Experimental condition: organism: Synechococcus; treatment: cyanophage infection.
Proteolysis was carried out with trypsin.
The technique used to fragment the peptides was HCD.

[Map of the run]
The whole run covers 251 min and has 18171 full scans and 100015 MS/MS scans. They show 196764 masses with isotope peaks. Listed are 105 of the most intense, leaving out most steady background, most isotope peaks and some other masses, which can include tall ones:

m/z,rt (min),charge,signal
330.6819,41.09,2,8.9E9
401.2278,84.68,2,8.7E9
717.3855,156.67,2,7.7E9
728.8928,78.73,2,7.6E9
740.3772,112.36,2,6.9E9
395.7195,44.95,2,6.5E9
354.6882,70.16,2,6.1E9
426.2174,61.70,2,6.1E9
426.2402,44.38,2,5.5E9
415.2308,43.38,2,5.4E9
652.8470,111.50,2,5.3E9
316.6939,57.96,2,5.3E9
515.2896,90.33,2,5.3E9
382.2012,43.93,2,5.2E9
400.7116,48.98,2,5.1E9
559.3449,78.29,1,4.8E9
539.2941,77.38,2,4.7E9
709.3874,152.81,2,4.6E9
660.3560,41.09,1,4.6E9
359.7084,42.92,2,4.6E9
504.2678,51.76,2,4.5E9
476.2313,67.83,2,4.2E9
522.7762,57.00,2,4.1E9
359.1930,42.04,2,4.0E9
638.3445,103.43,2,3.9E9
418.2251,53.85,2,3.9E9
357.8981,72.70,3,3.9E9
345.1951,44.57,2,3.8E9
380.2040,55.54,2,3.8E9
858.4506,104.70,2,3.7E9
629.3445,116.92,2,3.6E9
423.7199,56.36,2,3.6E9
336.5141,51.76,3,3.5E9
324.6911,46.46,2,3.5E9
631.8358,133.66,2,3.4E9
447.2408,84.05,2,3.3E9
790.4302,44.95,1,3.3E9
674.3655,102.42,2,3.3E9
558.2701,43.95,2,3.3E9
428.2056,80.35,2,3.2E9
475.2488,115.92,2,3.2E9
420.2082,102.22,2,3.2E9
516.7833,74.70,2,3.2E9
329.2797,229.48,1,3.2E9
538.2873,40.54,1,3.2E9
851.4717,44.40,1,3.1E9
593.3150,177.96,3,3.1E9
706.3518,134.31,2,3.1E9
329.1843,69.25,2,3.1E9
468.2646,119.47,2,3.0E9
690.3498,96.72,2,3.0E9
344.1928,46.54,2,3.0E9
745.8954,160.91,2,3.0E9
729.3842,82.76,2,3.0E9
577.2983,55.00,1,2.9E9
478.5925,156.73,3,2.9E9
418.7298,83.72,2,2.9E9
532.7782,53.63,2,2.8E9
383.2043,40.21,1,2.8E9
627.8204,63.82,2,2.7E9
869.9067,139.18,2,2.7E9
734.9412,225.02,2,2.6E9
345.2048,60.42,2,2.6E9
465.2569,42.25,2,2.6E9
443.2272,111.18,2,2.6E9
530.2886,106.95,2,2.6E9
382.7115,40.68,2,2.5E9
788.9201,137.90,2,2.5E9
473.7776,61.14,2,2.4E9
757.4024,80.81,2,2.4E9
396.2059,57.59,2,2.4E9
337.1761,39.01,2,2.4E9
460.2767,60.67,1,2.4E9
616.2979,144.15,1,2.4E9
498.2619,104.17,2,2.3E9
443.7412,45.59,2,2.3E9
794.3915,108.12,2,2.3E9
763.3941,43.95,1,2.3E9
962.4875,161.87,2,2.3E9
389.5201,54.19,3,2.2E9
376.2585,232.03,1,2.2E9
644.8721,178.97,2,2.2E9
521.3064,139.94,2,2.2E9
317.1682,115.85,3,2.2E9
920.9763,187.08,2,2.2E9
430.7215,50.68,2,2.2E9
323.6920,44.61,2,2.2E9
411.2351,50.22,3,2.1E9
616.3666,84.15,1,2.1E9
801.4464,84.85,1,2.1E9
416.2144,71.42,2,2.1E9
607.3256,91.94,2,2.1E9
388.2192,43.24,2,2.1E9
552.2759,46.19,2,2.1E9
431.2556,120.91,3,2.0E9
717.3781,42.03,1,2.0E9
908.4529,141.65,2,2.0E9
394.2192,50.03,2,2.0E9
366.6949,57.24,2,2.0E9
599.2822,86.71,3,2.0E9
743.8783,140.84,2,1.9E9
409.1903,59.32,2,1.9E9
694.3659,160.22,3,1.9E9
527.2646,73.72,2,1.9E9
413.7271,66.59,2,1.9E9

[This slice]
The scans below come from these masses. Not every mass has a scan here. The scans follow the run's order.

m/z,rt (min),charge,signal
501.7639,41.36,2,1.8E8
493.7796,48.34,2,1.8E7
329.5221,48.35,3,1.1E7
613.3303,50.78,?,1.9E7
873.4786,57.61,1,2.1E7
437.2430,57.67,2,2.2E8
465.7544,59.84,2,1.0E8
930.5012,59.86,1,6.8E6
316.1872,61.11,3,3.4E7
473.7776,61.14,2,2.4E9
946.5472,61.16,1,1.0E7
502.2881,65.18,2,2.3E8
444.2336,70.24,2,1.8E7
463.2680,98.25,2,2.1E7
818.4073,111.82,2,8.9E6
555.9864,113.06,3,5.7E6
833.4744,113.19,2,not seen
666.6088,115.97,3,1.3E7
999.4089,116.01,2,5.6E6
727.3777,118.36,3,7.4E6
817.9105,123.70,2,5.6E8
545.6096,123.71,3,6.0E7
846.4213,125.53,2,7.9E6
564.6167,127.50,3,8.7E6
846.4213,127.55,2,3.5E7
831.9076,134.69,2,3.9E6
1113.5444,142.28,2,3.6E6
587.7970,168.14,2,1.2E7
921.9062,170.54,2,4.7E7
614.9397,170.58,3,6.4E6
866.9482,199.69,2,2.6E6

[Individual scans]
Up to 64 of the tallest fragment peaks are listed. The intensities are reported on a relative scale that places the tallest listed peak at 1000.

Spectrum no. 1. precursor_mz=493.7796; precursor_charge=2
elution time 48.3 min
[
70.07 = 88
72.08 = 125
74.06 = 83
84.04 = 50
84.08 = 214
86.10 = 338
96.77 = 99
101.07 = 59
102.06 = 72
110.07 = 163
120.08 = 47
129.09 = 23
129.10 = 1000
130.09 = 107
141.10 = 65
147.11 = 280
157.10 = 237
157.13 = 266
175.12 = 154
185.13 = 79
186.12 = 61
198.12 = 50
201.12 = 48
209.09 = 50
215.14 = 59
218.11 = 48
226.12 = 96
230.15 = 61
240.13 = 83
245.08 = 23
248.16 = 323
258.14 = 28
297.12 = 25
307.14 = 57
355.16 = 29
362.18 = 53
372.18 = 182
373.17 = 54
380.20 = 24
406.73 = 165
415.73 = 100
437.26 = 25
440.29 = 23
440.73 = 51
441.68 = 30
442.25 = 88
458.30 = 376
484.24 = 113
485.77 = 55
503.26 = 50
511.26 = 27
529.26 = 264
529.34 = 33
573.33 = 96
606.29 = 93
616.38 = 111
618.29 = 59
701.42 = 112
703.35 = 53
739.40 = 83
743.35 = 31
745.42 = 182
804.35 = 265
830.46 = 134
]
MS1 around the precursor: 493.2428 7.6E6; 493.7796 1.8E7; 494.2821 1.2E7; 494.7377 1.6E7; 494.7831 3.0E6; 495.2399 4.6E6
Interpreted peaks: y1+ 147.11, y2+ 248.16, y4+ 458.30, y5+ 573.33, y6+ 701.42, y7+ 830.46, y7++ 415.73, b2+ 157.10, b5+ 529.26, b7+ 739.40, y1-NH3+ 130.09, y2-H2O+ 230.15, y4-H2O+ 440.29, y7-H2O++ 406.73, b5-H2O+ 511.26, a2+ 129.10, a3+ 258.14, int IT 215.14, int EKD-H2O 355.16, int EKD 373.17, imm(P) 70.07, imm(V) 72.08, imm(T) 74.06, imm(E-H2O) 84.04, imm(K-NH3) 84.08, imm(L/I) 86.10, imm(E) 102.06
Rank 1: GVEKDPITK (confident, 99%)

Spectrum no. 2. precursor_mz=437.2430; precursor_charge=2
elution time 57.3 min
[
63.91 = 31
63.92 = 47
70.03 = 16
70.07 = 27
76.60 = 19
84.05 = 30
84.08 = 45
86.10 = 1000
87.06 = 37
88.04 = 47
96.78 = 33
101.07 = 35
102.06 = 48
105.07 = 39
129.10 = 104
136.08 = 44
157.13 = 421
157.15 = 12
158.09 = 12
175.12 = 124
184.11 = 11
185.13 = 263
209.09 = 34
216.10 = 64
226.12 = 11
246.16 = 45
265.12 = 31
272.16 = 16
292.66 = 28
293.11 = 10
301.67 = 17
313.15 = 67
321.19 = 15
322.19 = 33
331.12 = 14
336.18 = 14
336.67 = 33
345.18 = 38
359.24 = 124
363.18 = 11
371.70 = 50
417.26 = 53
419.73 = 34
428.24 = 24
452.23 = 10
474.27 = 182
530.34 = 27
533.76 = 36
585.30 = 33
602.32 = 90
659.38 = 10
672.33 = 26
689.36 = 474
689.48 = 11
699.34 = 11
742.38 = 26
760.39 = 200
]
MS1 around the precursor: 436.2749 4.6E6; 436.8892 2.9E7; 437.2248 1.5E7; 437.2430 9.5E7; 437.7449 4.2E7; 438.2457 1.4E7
Interpreted peaks: y1+ 175.12, y2+ 246.16, y3+ 359.24, y4+ 474.27, y5+ 602.32, y5++ 301.67, y6+ 689.36, y6++ 345.18, y7+ 760.39, b2+ 185.13, b3+ 272.16, y1-NH3+ 158.09, y5-NH3+ 585.30, y5-H2O++ 292.66, y6-NH3+ 672.33, y6-H2O++ 336.18, y6-NH3++ 336.67, y7-H2O+ 742.38, y7-H2O++ 371.70, a2+ 157.13, precursor-H2O++ 428.24, int SQ 216.10, int SQD 331.12, imm(Q-NH3) 84.05, imm(L/I) 86.10, imm(D) 88.04, imm(Q) 101.07
Rank 1: LASQDLAR (confident, 99%)

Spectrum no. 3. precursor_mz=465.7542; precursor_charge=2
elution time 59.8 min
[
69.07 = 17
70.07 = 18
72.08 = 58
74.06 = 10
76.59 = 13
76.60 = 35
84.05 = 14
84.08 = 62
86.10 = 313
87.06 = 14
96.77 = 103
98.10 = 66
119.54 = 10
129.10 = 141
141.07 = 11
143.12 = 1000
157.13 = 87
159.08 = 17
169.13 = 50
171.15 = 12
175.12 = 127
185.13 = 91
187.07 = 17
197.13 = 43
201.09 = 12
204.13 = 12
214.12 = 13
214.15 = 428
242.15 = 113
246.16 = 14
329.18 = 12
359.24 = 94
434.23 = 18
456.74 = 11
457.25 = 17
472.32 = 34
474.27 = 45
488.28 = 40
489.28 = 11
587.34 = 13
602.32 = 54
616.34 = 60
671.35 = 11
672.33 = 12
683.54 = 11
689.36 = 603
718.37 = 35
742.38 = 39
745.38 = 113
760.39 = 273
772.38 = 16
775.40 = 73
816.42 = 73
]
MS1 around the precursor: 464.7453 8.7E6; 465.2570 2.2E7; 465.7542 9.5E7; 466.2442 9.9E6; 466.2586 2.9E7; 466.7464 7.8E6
Compared with scan 2, this peptide measures about 57.02 Da heavier. Shared peaks include that scan's y1+, y2+, y3+, y4+, y5+, y6+ and y7+. Moved by the same mass: scan 2's b2+ to 242.15, b3+ to 329.18.
Interpreted peaks: y1+ 175.12, y2+ 246.16, y3+ 359.24, y4+ 474.27, y5+ 602.32, y6+ 689.36, y7+ 760.39, b2+ 242.15, b3+ 329.18, y6-H2O+ 671.35, y6-NH3+ 672.33, y7-H2O+ 742.38, a1+ 143.12, a2+ 214.15, precursor-H2O++ 456.74, int AS-H2O 141.07, int LA-CO 157.13, int AS 159.08, int LA 185.13, imm(Q-NH3) 84.05, imm(L/I) 86.10
Rank 1: [Carbamidomethyl]-LASQDLAR (fairly confident, 85%) / another sequence or form (doubtful, 15%)

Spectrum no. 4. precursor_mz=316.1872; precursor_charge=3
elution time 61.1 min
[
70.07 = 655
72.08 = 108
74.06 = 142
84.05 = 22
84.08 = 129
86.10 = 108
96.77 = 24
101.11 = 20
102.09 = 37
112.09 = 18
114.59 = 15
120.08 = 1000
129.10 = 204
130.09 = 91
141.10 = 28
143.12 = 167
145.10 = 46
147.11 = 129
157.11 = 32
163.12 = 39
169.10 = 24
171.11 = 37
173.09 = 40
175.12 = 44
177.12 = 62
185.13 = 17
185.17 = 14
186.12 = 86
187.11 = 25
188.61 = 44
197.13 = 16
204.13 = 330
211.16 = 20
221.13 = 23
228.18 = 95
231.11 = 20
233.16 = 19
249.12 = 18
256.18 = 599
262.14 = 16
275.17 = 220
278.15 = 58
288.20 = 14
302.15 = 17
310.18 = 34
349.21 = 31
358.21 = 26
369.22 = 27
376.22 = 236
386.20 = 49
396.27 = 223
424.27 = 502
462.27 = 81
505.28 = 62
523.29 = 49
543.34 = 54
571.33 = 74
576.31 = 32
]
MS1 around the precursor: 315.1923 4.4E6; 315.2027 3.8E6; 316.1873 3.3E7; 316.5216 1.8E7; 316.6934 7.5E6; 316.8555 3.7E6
Interpreted peaks: y1+ 147.11, y1++ 74.06, y2+ 204.13, y3+ 275.17, y4+ 376.22, y4++ 188.61, y5+ 523.29, y5++ 262.14, b2+ 256.18, b3++ 177.12, b4+ 424.27, b5+ 571.33, y1-H2O+ 129.10, y1-NH3+ 130.09, y2-H2O+ 186.12, y2-NH3+ 187.11, y4-H2O+ 358.21, y5-H2O+ 505.28, y6-H2O+ 576.31, b2-NH3++ 120.08, a2+ 228.18, a4+ 396.27, a5+ 543.34, precursor-H2O+++ 310.18, int PA-CO 141.10, int TA-CO 145.10, int PA 169.10, int TA 173.09, int VP 197.13, int FT-CO 221.13, int FT-H2O 231.11, int FT 249.12, imm(P) 70.07, imm(V) 72.08, imm(K-NH3) 84.08, imm(K) 101.11, imm(R-NH3) 112.09
Rank 1: RVPAFTAGK (confident, 99%)

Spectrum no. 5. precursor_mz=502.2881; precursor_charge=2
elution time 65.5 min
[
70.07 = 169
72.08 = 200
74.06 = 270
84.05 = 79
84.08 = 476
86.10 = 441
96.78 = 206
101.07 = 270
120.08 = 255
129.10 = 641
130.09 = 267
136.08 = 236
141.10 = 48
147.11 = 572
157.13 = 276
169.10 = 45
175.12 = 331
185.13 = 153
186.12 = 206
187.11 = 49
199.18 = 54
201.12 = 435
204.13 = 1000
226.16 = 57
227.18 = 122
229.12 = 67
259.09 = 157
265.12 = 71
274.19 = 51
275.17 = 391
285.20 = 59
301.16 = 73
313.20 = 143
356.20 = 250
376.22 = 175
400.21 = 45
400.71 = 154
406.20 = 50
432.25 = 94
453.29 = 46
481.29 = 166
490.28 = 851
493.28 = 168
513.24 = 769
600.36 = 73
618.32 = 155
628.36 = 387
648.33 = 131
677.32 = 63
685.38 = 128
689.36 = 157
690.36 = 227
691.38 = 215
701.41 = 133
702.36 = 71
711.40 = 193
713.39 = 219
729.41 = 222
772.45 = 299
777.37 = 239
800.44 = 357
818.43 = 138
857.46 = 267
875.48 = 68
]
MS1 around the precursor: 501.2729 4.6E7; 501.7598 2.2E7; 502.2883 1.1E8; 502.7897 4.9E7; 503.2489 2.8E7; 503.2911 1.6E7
Compared with scan 4, the neutral mass is about 57.02 Da heavier. Shared peaks include scan 4's y1+, y2+, y3+ and y4+. Moved by the same mass: that scan's b2+ to 313.20, b4+ to 481.29, b5+ to 628.36.
Interpreted peaks: y1+ 147.11, y2+ 204.13, y3+ 275.17, y4+ 376.22, y7+ 691.38, b2+ 313.20, b4+ 481.29, b5+ 628.36, b6+ 729.41, b7+ 800.44, b8+ 857.46, y1-H2O+ 129.10, y1-NH3+ 130.09, y2-H2O+ 186.12, y2-NH3+ 187.11, b6-H2O+ 711.40, b6-H2O++ 356.20, a2+ 285.20, a5+ 600.36, a6+ 701.41, a7+ 772.45, precursor-H2O++ 493.28, imm(P) 70.07, imm(V) 72.08, imm(T) 74.06, imm(K-NH3) 84.08, imm(F) 120.08
Rank 1: [Carbamidomethyl]-RVPAFTAGK (leaning, 70%) / another sequence or form (doubtful, 30%)

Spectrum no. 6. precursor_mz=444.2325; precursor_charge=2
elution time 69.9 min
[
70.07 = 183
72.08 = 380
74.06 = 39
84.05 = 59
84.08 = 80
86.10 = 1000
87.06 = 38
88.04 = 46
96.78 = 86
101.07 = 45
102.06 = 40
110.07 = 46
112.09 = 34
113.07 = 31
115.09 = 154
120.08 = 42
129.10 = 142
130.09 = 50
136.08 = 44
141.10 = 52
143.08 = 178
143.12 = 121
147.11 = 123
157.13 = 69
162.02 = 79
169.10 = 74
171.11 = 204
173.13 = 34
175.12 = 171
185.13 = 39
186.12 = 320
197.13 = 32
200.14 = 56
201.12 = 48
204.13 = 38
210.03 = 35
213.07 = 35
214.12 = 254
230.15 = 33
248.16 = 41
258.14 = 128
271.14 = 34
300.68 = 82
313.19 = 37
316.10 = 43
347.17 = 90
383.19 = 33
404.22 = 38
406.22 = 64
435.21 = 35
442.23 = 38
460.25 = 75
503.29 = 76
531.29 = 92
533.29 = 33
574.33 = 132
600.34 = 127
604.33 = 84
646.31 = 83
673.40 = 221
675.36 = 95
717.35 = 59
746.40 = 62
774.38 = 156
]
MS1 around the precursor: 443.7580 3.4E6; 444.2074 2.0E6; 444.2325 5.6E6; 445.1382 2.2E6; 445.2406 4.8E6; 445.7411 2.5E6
Interpreted peaks: y1+ 175.12, y3+ 347.17, y4+ 460.25, y5+ 531.29, y6+ 646.31, y7+ 717.35, y8+ 774.38, b2+ 171.11, a2+ 143.12, imm(L/I) 86.10, imm(D) 88.04, imm(R-NH3) 112.09
Rank 1: LGADAIGDR (confident, 99%)

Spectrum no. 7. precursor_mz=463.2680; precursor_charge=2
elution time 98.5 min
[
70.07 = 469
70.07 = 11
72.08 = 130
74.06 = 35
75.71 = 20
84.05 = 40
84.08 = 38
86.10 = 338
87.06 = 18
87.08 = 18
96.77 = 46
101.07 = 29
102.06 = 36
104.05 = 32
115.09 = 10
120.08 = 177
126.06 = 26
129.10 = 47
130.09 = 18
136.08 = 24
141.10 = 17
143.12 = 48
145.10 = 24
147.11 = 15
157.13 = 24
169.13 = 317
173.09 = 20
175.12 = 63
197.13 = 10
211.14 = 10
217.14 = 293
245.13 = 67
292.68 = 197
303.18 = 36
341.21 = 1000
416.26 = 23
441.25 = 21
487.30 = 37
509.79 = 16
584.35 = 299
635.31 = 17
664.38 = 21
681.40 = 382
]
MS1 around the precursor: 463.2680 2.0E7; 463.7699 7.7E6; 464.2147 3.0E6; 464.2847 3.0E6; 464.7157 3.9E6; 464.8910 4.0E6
Interpreted peaks: y1+ 175.12, y3+ 416.26, y4+ 487.30, y5+ 584.35, y5++ 292.68, y6+ 681.40, y6++ 341.21, b2+ 245.13, y6-NH3+ 664.38, a2+ 217.14, imm(P) 70.07, imm(Q-NH3) 84.05, imm(L/I) 86.10, imm(Q) 101.07, imm(M) 104.05
Rank 1: LMPPAQLR (confident, 98%)

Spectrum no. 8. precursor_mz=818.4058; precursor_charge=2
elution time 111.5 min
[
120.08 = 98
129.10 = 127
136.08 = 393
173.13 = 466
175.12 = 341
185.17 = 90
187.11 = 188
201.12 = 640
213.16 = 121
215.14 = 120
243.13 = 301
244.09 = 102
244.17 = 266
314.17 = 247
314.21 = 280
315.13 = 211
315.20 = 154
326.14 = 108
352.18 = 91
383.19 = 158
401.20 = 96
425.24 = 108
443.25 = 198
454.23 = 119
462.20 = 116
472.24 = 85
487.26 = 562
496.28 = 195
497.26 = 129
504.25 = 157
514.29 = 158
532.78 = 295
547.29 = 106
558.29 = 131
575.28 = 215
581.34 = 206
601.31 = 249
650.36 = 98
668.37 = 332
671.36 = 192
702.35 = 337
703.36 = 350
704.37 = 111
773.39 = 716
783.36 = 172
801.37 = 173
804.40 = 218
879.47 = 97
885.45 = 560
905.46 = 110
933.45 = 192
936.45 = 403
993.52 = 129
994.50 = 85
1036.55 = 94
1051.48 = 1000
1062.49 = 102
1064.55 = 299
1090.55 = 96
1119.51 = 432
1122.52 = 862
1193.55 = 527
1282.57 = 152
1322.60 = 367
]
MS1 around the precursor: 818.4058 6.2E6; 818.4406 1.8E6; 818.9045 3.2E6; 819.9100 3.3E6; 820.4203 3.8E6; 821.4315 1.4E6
Interpreted peaks: y1+ 175.12, y4+ 487.26, y5+ 601.31, y6+ 702.35, y7+ 773.39, y8+ 936.45, y9+ 1051.48, y10+ 1122.52, y11+ 1193.55, y12+ 1322.60, b2+ 201.12, b3+ 314.21, b4+ 443.25, b5+ 514.29, b4-H2O+ 425.24, b5-H2O+ 496.28, a2+ 173.13, int IE-CO 215.14, int IE 243.13, int IEA 314.17, imm(Y) 136.08
Rank 1: SIIEAAN[Deamidated]YATNPTNR (confident, 99%)

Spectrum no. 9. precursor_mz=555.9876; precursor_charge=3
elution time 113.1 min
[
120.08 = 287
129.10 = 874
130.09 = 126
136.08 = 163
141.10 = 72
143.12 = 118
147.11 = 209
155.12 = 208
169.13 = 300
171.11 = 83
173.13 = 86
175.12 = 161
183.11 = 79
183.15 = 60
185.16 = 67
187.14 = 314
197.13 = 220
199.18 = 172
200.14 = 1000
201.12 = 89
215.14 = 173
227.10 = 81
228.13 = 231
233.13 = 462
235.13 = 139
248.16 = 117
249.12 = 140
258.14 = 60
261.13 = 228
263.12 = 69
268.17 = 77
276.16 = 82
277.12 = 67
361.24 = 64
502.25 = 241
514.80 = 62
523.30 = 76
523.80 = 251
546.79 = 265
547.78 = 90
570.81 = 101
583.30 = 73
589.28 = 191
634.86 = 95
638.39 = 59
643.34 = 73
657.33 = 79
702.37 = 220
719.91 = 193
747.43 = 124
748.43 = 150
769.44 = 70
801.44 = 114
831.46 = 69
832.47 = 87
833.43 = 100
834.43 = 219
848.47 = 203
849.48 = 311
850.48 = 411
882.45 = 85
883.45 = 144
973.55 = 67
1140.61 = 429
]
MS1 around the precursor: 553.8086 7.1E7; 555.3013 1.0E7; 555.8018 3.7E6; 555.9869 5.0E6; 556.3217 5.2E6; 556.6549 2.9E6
Interpreted peaks: y1+ 147.11, y2+ 276.16, y4+ 502.25, y5+ 589.28, y6+ 702.37, y7+ 801.44, y10+ 1140.61, y10++ 570.81, y11++ 634.86, y13++ 719.91, y14++ 769.44, b2+ 228.13, y1-H2O+ 129.10, y1-NH3+ 130.09, y2-H2O+ 258.14, a2+ 200.14
Rank 1: [Carbamidomethyl]-AVVAKPEIVLSPEEK (fairly confident, 90%)

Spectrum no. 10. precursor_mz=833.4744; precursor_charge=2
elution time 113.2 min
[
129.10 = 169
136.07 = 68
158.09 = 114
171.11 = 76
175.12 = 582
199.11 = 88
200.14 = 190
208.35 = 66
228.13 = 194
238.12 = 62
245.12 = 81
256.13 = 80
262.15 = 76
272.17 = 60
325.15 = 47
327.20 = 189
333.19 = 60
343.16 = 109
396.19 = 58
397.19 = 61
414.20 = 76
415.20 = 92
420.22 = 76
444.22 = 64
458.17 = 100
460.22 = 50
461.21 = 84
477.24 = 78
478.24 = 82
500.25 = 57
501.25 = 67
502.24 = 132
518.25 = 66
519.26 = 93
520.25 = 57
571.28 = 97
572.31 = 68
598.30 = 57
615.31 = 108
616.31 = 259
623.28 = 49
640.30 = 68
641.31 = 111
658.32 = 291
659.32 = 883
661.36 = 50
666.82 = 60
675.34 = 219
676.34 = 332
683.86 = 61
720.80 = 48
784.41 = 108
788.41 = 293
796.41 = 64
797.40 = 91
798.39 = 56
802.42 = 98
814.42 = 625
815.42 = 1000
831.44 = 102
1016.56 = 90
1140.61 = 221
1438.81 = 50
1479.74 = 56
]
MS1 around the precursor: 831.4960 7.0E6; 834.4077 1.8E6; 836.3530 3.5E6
Interpreted peaks: none made
Rank 1: unidentified

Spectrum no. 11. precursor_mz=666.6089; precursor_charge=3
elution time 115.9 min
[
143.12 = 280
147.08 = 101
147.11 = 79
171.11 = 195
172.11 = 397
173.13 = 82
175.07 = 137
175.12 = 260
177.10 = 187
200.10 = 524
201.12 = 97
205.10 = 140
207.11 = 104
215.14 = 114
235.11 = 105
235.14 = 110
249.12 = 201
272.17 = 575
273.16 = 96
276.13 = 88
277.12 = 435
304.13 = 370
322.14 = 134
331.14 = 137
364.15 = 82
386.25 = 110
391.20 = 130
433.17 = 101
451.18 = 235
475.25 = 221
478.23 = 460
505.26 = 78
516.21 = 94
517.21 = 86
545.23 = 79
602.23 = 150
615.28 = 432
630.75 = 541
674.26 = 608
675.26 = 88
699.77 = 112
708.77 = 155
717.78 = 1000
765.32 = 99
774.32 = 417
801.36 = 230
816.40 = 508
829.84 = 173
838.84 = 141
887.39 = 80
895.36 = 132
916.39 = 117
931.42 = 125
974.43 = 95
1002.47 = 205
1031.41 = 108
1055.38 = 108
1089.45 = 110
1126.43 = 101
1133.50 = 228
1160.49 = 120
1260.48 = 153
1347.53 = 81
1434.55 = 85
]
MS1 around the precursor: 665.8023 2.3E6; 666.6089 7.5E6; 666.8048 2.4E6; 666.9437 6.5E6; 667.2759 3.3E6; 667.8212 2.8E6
Interpreted peaks: y1+ 175.12, y3+ 391.20, y4+ 478.23, y5+ 615.28, y6+ 801.36, y7+ 916.39, y8+ 1031.41, y8++ 516.21, y10++ 602.23, y11+ 1260.48, y11++ 630.75, y12+ 1347.53, y12++ 674.26, y13+ 1434.55, y13++ 717.78, y14++ 774.32, y15++ 838.84, b2+ 175.07, b3+ 322.14, b4+ 451.18, y13-H2O++ 708.77, y14-H2O++ 765.32, y15-H2O++ 829.84, b3-H2O+ 304.13, b4-H2O+ 433.17, a2+ 147.08, int LS-CO 173.13, int LS 201.12, int SF-CO 207.11, int SF 235.11, int FE-CO 249.12, int FE 277.12, int SFE 364.15
Rank 1: SSFELSSGGDDDWHSSER (confident, 99%)

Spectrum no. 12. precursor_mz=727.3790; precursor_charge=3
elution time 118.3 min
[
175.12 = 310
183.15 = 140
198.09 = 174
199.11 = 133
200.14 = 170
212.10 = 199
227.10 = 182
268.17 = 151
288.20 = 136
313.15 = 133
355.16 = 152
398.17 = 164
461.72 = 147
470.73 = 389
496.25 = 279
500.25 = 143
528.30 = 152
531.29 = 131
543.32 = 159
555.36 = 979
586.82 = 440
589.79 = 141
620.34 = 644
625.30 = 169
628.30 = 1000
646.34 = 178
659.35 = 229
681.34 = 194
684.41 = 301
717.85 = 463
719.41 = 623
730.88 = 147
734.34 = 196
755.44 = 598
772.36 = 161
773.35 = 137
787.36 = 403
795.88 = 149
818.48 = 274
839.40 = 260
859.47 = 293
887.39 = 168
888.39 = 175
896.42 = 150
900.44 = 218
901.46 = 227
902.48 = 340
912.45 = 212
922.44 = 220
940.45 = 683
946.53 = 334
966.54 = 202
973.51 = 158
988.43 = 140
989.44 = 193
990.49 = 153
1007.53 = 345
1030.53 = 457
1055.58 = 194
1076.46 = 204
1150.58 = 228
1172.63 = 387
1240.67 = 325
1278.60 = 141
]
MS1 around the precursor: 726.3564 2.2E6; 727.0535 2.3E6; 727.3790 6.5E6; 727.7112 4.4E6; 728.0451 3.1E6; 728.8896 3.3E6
Interpreted peaks: y1+ 175.12, y2+ 288.20, y5+ 555.36, y6+ 684.41, y7+ 755.44, y8+ 902.48, y9+ 973.51, y10+ 1030.53, y12+ 1240.67, b4+ 500.25, b5+ 628.30, b7+ 839.40, b8+ 940.45, b8++ 470.73, b10+ 1150.58, y10-CH4SO+ 966.54, b8-H2O+ 922.44, b8-H2O++ 461.72, a8+ 912.45, int PLG 268.17, int PNT 313.15, int EQP 355.16
Rank 1: RVDEQPNTPLGAM[Oxidation]AEPAVIR (confident, 99%)

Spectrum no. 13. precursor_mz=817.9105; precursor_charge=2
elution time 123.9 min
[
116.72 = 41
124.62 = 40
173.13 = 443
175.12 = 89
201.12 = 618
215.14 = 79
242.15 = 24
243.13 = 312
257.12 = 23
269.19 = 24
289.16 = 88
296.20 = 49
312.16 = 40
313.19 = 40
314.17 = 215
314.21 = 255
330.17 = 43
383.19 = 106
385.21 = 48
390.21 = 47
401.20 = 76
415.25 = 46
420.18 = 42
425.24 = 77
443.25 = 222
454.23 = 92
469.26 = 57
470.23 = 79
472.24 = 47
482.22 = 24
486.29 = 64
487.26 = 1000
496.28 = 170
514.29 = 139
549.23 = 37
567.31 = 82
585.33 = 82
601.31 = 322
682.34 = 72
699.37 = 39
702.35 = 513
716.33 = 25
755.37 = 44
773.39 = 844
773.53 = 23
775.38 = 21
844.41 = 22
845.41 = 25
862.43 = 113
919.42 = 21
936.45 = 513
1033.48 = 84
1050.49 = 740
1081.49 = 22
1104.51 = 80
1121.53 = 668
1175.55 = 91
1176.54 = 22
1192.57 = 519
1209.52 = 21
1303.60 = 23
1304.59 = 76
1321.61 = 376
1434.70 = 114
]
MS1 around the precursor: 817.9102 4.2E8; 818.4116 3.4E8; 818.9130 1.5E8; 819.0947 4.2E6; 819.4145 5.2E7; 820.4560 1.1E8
Against scan 8, the neutral mass is about 0.99 Da lighter. Shared peaks include that scan's b4+, b5+, y1+, y4+, y5+, y6+, y7+ and y8+. Shifted by that mass: scan 8's y9+ to 1050.49, y10+ to 1121.53, y11+ to 1192.57, y12+ to 1321.61.
Interpreted peaks: y1+ 175.12, y2+ 289.16, y3+ 390.21, y4+ 487.26, y5+ 601.31, y6+ 702.35, y7+ 773.39, y8+ 936.45, y9+ 1050.49, y10+ 1121.53, y11+ 1192.57, y12+ 1321.61, y13+ 1434.70, b2+ 201.12, b3+ 314.21, b4+ 443.25, b5+ 514.29, b6+ 585.33, b7+ 699.37, b8+ 862.43, y4-NH3+ 470.23, y7-H2O+ 755.37, y8-NH3+ 919.42, y9-NH3+ 1033.48, y10-NH3+ 1104.51, y11-NH3+ 1175.55, y12-H2O+ 1303.60, y12-NH3+ 1304.59, b3-H2O+ 296.20, b4-H2O+ 425.24, b5-H2O+ 496.28, b6-H2O+ 567.31, b7-NH3+ 682.34, b8-H2O+ 844.41, b8-NH3+ 845.41, a2+ 173.13, a4+ 415.25, a5+ 486.29, int IE-CO 215.14, int IE 243.13, int AAN 257.12, int IEA 314.17, int IEAA 385.21, int AANY 420.18
Rank 1: SIIEAANYATNPTNR (confident, 99%)

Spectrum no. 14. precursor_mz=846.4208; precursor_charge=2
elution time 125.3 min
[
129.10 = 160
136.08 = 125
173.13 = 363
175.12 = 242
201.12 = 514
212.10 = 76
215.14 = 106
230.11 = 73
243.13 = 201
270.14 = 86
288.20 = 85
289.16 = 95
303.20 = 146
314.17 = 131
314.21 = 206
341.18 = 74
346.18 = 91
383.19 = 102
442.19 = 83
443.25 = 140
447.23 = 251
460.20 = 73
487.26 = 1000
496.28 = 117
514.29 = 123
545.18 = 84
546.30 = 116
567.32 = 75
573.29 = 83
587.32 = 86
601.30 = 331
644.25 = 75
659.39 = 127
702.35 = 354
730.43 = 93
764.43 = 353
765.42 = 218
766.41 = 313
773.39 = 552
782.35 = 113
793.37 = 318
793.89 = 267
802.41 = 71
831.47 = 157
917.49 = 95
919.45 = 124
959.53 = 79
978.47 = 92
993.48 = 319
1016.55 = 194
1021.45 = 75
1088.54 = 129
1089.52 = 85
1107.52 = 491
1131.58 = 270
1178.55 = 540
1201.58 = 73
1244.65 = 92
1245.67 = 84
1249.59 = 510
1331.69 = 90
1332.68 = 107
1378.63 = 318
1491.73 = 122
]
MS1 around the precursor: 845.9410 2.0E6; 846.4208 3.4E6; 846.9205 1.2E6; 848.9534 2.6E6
Interpreted peaks: none made
Rank 1: not identified

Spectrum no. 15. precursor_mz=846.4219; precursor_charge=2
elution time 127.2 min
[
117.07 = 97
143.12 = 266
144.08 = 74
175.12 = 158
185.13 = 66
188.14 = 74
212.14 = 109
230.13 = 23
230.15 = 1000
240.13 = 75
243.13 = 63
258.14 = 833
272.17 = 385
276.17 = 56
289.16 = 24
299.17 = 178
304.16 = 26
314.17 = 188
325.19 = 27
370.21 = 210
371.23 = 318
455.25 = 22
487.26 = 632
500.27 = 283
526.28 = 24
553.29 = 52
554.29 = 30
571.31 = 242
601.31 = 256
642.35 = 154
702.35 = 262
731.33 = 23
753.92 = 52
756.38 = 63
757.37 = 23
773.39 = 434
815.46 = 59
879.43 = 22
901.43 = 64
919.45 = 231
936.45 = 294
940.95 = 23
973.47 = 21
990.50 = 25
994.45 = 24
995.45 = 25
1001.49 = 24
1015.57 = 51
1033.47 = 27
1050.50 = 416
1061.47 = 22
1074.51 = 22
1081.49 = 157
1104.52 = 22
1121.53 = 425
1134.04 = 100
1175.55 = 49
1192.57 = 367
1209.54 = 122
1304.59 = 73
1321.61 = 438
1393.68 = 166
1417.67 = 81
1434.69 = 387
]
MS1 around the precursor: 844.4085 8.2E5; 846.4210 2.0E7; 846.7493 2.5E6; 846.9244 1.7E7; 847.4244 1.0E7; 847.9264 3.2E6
Compared with scan 13, the neutral mass is about 57.02 Da heavier. Shared peaks include that scan's y6+, y7+, y8+, y9+, y10+, y11+, y12+ and y13+. Moved by the same mass: scan 13's b2+ to 258.14, b3+ to 371.23, b4+ to 500.27, b5+ to 571.31, b6+ to 642.35.
Interpreted peaks: y1+ 175.12, y2+ 289.16, y4+ 487.26, y5+ 601.31, y6+ 702.35, y7+ 773.39, y8+ 936.45, y9+ 1050.50, y10+ 1121.53, y11+ 1192.57, y12+ 1321.61, y13+ 1434.69, b2+ 258.14, b3+ 371.23, b4+ 500.27, b5+ 571.31, b6+ 642.35, b7+ 756.38, b8+ 919.45, y9-NH3+ 1033.47, y11-NH3+ 1175.55, y12-NH3+ 1304.59, y13-NH3+ 1417.67, b2-H2O+ 240.13, b5-H2O+ 553.29, b8-H2O+ 901.43, b10-NH3+ 1074.51, a1+ 117.07, a2+ 230.15, int IE 243.13, int IEA 314.17
Rank 1: [Carbamidomethyl]-SIIEAANYATNPTNR (tentative, 60%) / another sequence or form (tentative, 40%)

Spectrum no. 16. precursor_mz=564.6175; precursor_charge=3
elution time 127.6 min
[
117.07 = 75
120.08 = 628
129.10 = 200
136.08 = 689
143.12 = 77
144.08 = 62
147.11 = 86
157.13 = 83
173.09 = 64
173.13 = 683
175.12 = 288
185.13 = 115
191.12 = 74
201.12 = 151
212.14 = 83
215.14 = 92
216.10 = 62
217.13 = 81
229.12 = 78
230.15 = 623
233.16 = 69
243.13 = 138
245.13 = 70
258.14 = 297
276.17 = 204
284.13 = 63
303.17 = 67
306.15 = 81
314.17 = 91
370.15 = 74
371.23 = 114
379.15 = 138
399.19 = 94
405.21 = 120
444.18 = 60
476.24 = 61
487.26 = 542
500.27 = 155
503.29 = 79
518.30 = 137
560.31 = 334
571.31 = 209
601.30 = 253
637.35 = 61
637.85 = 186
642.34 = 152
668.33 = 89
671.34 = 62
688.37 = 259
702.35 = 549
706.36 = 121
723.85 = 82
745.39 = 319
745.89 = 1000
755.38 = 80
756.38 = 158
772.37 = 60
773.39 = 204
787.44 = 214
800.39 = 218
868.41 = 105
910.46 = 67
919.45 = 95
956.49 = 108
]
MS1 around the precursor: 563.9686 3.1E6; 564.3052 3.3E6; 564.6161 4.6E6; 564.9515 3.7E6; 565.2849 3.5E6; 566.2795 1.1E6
Compared with scan 13, this peptide measures about 57.02 Da heavier. The peaks in common include scan 13's y1+, y4+, y5+, y6+ and y7+. Shifted by that mass: that scan's b2+ to 258.14, b3+ to 371.23, b4+ to 500.27, b5+ to 571.31, b6+ to 642.34.
Interpreted peaks: y1+ 175.12, y4+ 487.26, y5+ 601.30, y6+ 702.35, y7+ 773.39, b2+ 258.14, b3+ 371.23, b4+ 500.27, b5+ 571.31, b6+ 642.34, b7+ 756.38, b8+ 919.45, y7-H2O+ 755.38, a1+ 117.07, a2+ 230.15, int IEA 314.17, imm(Y) 136.08
Rank 1: [Carbamidomethyl]-SIIEAANYATNPTNR (leaning, 65%) / another sequence or form (doubtful, 35%)

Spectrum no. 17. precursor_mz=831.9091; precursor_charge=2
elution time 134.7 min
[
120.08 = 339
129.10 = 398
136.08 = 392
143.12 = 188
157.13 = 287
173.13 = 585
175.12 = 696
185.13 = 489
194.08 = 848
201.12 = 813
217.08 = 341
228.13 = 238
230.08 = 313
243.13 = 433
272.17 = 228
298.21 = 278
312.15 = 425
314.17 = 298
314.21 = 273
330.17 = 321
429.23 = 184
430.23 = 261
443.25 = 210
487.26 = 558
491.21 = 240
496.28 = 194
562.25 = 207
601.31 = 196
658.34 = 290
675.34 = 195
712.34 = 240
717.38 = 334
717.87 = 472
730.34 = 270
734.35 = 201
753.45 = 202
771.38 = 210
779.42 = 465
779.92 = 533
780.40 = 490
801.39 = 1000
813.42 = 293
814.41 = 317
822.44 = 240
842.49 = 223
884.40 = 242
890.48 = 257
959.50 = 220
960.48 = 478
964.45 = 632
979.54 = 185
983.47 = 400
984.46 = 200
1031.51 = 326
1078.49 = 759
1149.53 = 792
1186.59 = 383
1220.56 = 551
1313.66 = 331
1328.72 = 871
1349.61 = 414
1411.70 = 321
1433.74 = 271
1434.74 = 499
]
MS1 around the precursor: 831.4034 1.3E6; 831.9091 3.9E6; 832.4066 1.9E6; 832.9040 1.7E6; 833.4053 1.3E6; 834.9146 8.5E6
Relative to scan 13, the neutral mass is about 28.00 Da heavier. The peaks in common include scan 13's b2+, b3+, b4+, y1+, y4+ and y5+. Moved by the same mass: that scan's y6+ to 730.34, y7+ to 801.39, y8+ to 964.45, y9+ to 1078.49, y10+ to 1149.53.
Interpreted peaks: y1+ 175.12, y4+ 487.26, y5+ 601.31, y6+ 730.34, y7+ 801.39, y8+ 964.45, y9+ 1078.49, y10+ 1149.53, y11+ 1220.56, y12+ 1349.61, b2+ 201.12, b3+ 314.21, b4+ 443.25, y6-H2O+ 712.34, b5-H2O+ 496.28, a2+ 173.13, int IEA 314.17, imm(Y) 136.08
Rank 1: SIIEAANYAT[Formyl]NPTNR (fairly confident, 90%)

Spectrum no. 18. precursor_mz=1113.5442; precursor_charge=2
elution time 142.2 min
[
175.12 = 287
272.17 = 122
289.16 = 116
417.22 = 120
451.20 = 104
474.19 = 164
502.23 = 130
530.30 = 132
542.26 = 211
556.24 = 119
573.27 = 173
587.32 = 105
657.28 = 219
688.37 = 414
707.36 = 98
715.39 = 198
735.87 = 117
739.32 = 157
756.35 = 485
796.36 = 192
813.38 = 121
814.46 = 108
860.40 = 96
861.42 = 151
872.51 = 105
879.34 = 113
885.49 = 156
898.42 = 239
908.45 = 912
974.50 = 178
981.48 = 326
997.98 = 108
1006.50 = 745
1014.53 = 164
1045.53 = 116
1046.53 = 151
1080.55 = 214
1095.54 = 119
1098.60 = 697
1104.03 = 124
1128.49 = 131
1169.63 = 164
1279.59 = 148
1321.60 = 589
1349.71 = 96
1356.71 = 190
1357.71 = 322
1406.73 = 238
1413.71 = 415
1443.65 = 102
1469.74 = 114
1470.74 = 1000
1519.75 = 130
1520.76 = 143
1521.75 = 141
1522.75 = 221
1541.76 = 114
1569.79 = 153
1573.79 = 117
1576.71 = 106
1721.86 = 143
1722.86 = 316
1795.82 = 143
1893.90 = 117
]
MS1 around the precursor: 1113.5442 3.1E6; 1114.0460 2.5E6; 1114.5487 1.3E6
Interpreted peaks: y1+ 175.12, y2+ 289.16, y3+ 417.22, y4+ 530.30, y6+ 688.37, y10+ 1098.60, y11+ 1169.63, y13+ 1413.71, y13++ 707.36, y14+ 1470.74, y14++ 735.87, y15+ 1569.79, y20++ 1006.50, b7+ 657.28, b8+ 756.35, b9+ 813.38, b12+ 1128.49, y13-CH4SO+ 1349.71, y14-CH4SO+ 1406.73, y17-H2O+ 1722.86, y20-CH4SO++ 974.50, y20-NH3++ 997.98, b8-NH3+ 739.32, int PSSGNV 542.26
Rank 1: VDPSSGNVGPM[Oxidation]APEAISALQNR (confident, 99%)

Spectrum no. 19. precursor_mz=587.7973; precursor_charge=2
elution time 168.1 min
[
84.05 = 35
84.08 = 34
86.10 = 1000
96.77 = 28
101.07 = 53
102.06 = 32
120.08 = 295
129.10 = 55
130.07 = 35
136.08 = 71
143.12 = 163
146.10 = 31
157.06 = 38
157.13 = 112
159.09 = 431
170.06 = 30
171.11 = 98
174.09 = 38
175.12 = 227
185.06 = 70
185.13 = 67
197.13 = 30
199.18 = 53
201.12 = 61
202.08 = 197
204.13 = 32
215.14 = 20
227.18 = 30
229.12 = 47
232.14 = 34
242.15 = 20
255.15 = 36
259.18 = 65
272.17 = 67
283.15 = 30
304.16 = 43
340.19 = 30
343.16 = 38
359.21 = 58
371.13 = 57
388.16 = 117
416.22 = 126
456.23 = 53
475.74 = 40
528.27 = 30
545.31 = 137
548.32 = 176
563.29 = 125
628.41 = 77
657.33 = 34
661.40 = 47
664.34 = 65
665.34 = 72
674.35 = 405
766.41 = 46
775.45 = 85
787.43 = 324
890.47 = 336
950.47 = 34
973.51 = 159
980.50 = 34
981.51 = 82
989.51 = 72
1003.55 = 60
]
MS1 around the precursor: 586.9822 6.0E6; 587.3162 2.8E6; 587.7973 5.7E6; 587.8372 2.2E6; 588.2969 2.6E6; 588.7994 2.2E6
Interpreted peaks: y1+ 175.12, y2+ 304.16, y4+ 545.31, y5+ 674.35, y6+ 787.43, y7+ 973.51, b2+ 202.08, b3+ 388.16, y4-NH3+ 528.27, b2-NH3+ 185.06, b3-NH3+ 371.13, a2+ 174.09, int QL 242.15, imm(E-H2O) 84.05, imm(L/I) 86.10, imm(Q) 101.07, imm(E) 102.06, imm(W) 159.09
Rank 1: SNWLEQLER (confident, 99%)
Probably mixed in: VPTPNVSAVDLTFGPSR/3 at m/z 586.31, with b2+ 197.13, y3+ 359.21, y4+ 416.22, y5+ 563.29, y6+ 664.34, b8+ 766.41, b10+ 980.50

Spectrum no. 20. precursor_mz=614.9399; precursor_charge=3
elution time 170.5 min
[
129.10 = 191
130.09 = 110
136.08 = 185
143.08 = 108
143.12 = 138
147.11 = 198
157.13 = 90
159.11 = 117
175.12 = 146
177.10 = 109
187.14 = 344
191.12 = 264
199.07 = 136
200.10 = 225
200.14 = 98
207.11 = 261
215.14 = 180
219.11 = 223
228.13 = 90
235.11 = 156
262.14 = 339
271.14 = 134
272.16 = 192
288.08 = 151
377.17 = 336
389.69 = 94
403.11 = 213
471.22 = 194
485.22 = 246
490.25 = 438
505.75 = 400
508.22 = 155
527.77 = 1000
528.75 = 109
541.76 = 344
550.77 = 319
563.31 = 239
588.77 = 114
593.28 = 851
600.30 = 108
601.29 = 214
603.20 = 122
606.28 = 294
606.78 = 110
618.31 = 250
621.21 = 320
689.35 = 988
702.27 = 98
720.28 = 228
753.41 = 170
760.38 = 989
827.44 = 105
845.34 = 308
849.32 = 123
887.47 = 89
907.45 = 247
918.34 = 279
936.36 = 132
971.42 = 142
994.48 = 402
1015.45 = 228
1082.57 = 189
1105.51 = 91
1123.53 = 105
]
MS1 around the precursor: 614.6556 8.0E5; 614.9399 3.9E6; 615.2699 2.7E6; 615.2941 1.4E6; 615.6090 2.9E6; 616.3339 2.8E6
Interpreted peaks: y1+ 147.11, y2+ 262.14, y3+ 377.17, y4+ 490.25, y5+ 618.31, y6+ 689.35, y7+ 760.38, y8+ 907.45, y9+ 994.48, y10+ 1123.53, b2+ 219.11, b6+ 621.21, b7+ 720.28, b8+ 849.32, b9+ 936.36, y1-H2O+ 129.10, y1-NH3+ 130.09, y5-H2O+ 600.30, y5-NH3+ 601.29, y10-H2O+ 1105.51, b6-H2O+ 603.20, b7-H2O+ 702.27, b9-H2O+ 918.34, a2+ 191.12, int AA 143.08, int AQ 200.10, int SF-CO 207.11, int SF 235.11, int AAQ 271.14, int DGD 288.08, int DGDD 403.11
Rank 1: FADGDDVESFAAQIDDK (confident, 99%)

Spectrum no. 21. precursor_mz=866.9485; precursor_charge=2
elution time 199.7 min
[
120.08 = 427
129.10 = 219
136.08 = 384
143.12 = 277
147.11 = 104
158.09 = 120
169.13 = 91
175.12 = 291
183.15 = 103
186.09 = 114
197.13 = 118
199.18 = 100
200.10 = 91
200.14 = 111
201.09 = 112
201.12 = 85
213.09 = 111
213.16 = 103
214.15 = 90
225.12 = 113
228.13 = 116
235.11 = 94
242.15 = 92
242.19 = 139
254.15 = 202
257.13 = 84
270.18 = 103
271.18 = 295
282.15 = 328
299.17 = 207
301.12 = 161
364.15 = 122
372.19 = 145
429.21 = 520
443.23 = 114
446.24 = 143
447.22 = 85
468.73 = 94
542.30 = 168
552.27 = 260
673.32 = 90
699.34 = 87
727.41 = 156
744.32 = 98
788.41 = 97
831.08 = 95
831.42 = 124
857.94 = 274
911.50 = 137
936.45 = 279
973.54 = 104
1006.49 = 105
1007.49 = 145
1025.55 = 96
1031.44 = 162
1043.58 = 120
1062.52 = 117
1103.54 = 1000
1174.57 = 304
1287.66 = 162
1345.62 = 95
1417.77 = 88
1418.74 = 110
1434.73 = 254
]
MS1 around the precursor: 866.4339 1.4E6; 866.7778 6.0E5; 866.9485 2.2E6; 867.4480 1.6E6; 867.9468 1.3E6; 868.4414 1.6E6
Interpreted peaks: y1+ 175.12, y8+ 1006.49, y9+ 1103.54, y9++ 552.27, y10+ 1174.57, y11+ 1287.66, y12+ 1434.73, b1+ 186.09, b2+ 299.17, b3+ 446.24, b6+ 727.41, b8+ 911.50, b2-NH3+ 282.15, b3-NH3+ 429.21, b4-NH3+ 542.30, a1+ 158.09, a2+ 271.18, precursor-H2O++ 857.94, int SF 235.11, int SFE 364.15, imm(F) 120.08
Rank 1: [Carbamidomethyl]-QIFLAPPSFEELER (leaning, 70%) / another sequence or form (doubtful, 30%)

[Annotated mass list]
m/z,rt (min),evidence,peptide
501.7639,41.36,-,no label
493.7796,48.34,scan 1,GVEKDPITK
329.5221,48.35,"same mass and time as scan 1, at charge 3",GVEKDPITK
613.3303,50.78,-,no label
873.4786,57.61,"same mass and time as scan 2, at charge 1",LASQDLAR
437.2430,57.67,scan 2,LASQDLAR
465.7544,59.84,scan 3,[Carbamidomethyl]-LASQDLAR
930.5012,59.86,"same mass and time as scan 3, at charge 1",[Carbamidomethyl]-LASQDLAR
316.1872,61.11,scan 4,RVPAFTAGK
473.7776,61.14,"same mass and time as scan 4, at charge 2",RVPAFTAGK
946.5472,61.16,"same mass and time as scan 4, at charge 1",RVPAFTAGK
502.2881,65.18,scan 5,[Carbamidomethyl]-RVPAFTAGK (uncertain)
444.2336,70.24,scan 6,LGADAIGDR
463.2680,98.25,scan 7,LMPPAQLR
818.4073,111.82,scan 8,SIIEAAN[Deamidated]YATNPTNR
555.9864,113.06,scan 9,[Carbamidomethyl]-AVVAKPEIVLSPEEK
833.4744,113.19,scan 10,no label
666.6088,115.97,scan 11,SSFELSSGGDDDWHSSER
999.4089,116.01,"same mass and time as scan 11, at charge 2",SSFELSSGGDDDWHSSER
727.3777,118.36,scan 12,RVDEQPNTPLGAM[Oxidation]AEPAVIR
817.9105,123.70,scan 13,SIIEAANYATNPTNR
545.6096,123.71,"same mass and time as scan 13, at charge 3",SIIEAANYATNPTNR
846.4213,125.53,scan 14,no label
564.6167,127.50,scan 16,[Carbamidomethyl]-SIIEAANYATNPTNR (uncertain)
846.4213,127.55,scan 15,[Carbamidomethyl]-SIIEAANYATNPTNR (uncertain)
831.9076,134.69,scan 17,SIIEAANYAT[Formyl]NPTNR
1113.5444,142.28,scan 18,VDPSSGNVGPM[Oxidation]APEAISALQNR
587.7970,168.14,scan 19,SNWLEQLER
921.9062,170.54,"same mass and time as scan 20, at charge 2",FADGDDVESFAAQIDDK
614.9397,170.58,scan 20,FADGDDVESFAAQIDDK
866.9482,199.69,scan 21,[Carbamidomethyl]-QIFLAPPSFEELER (uncertain)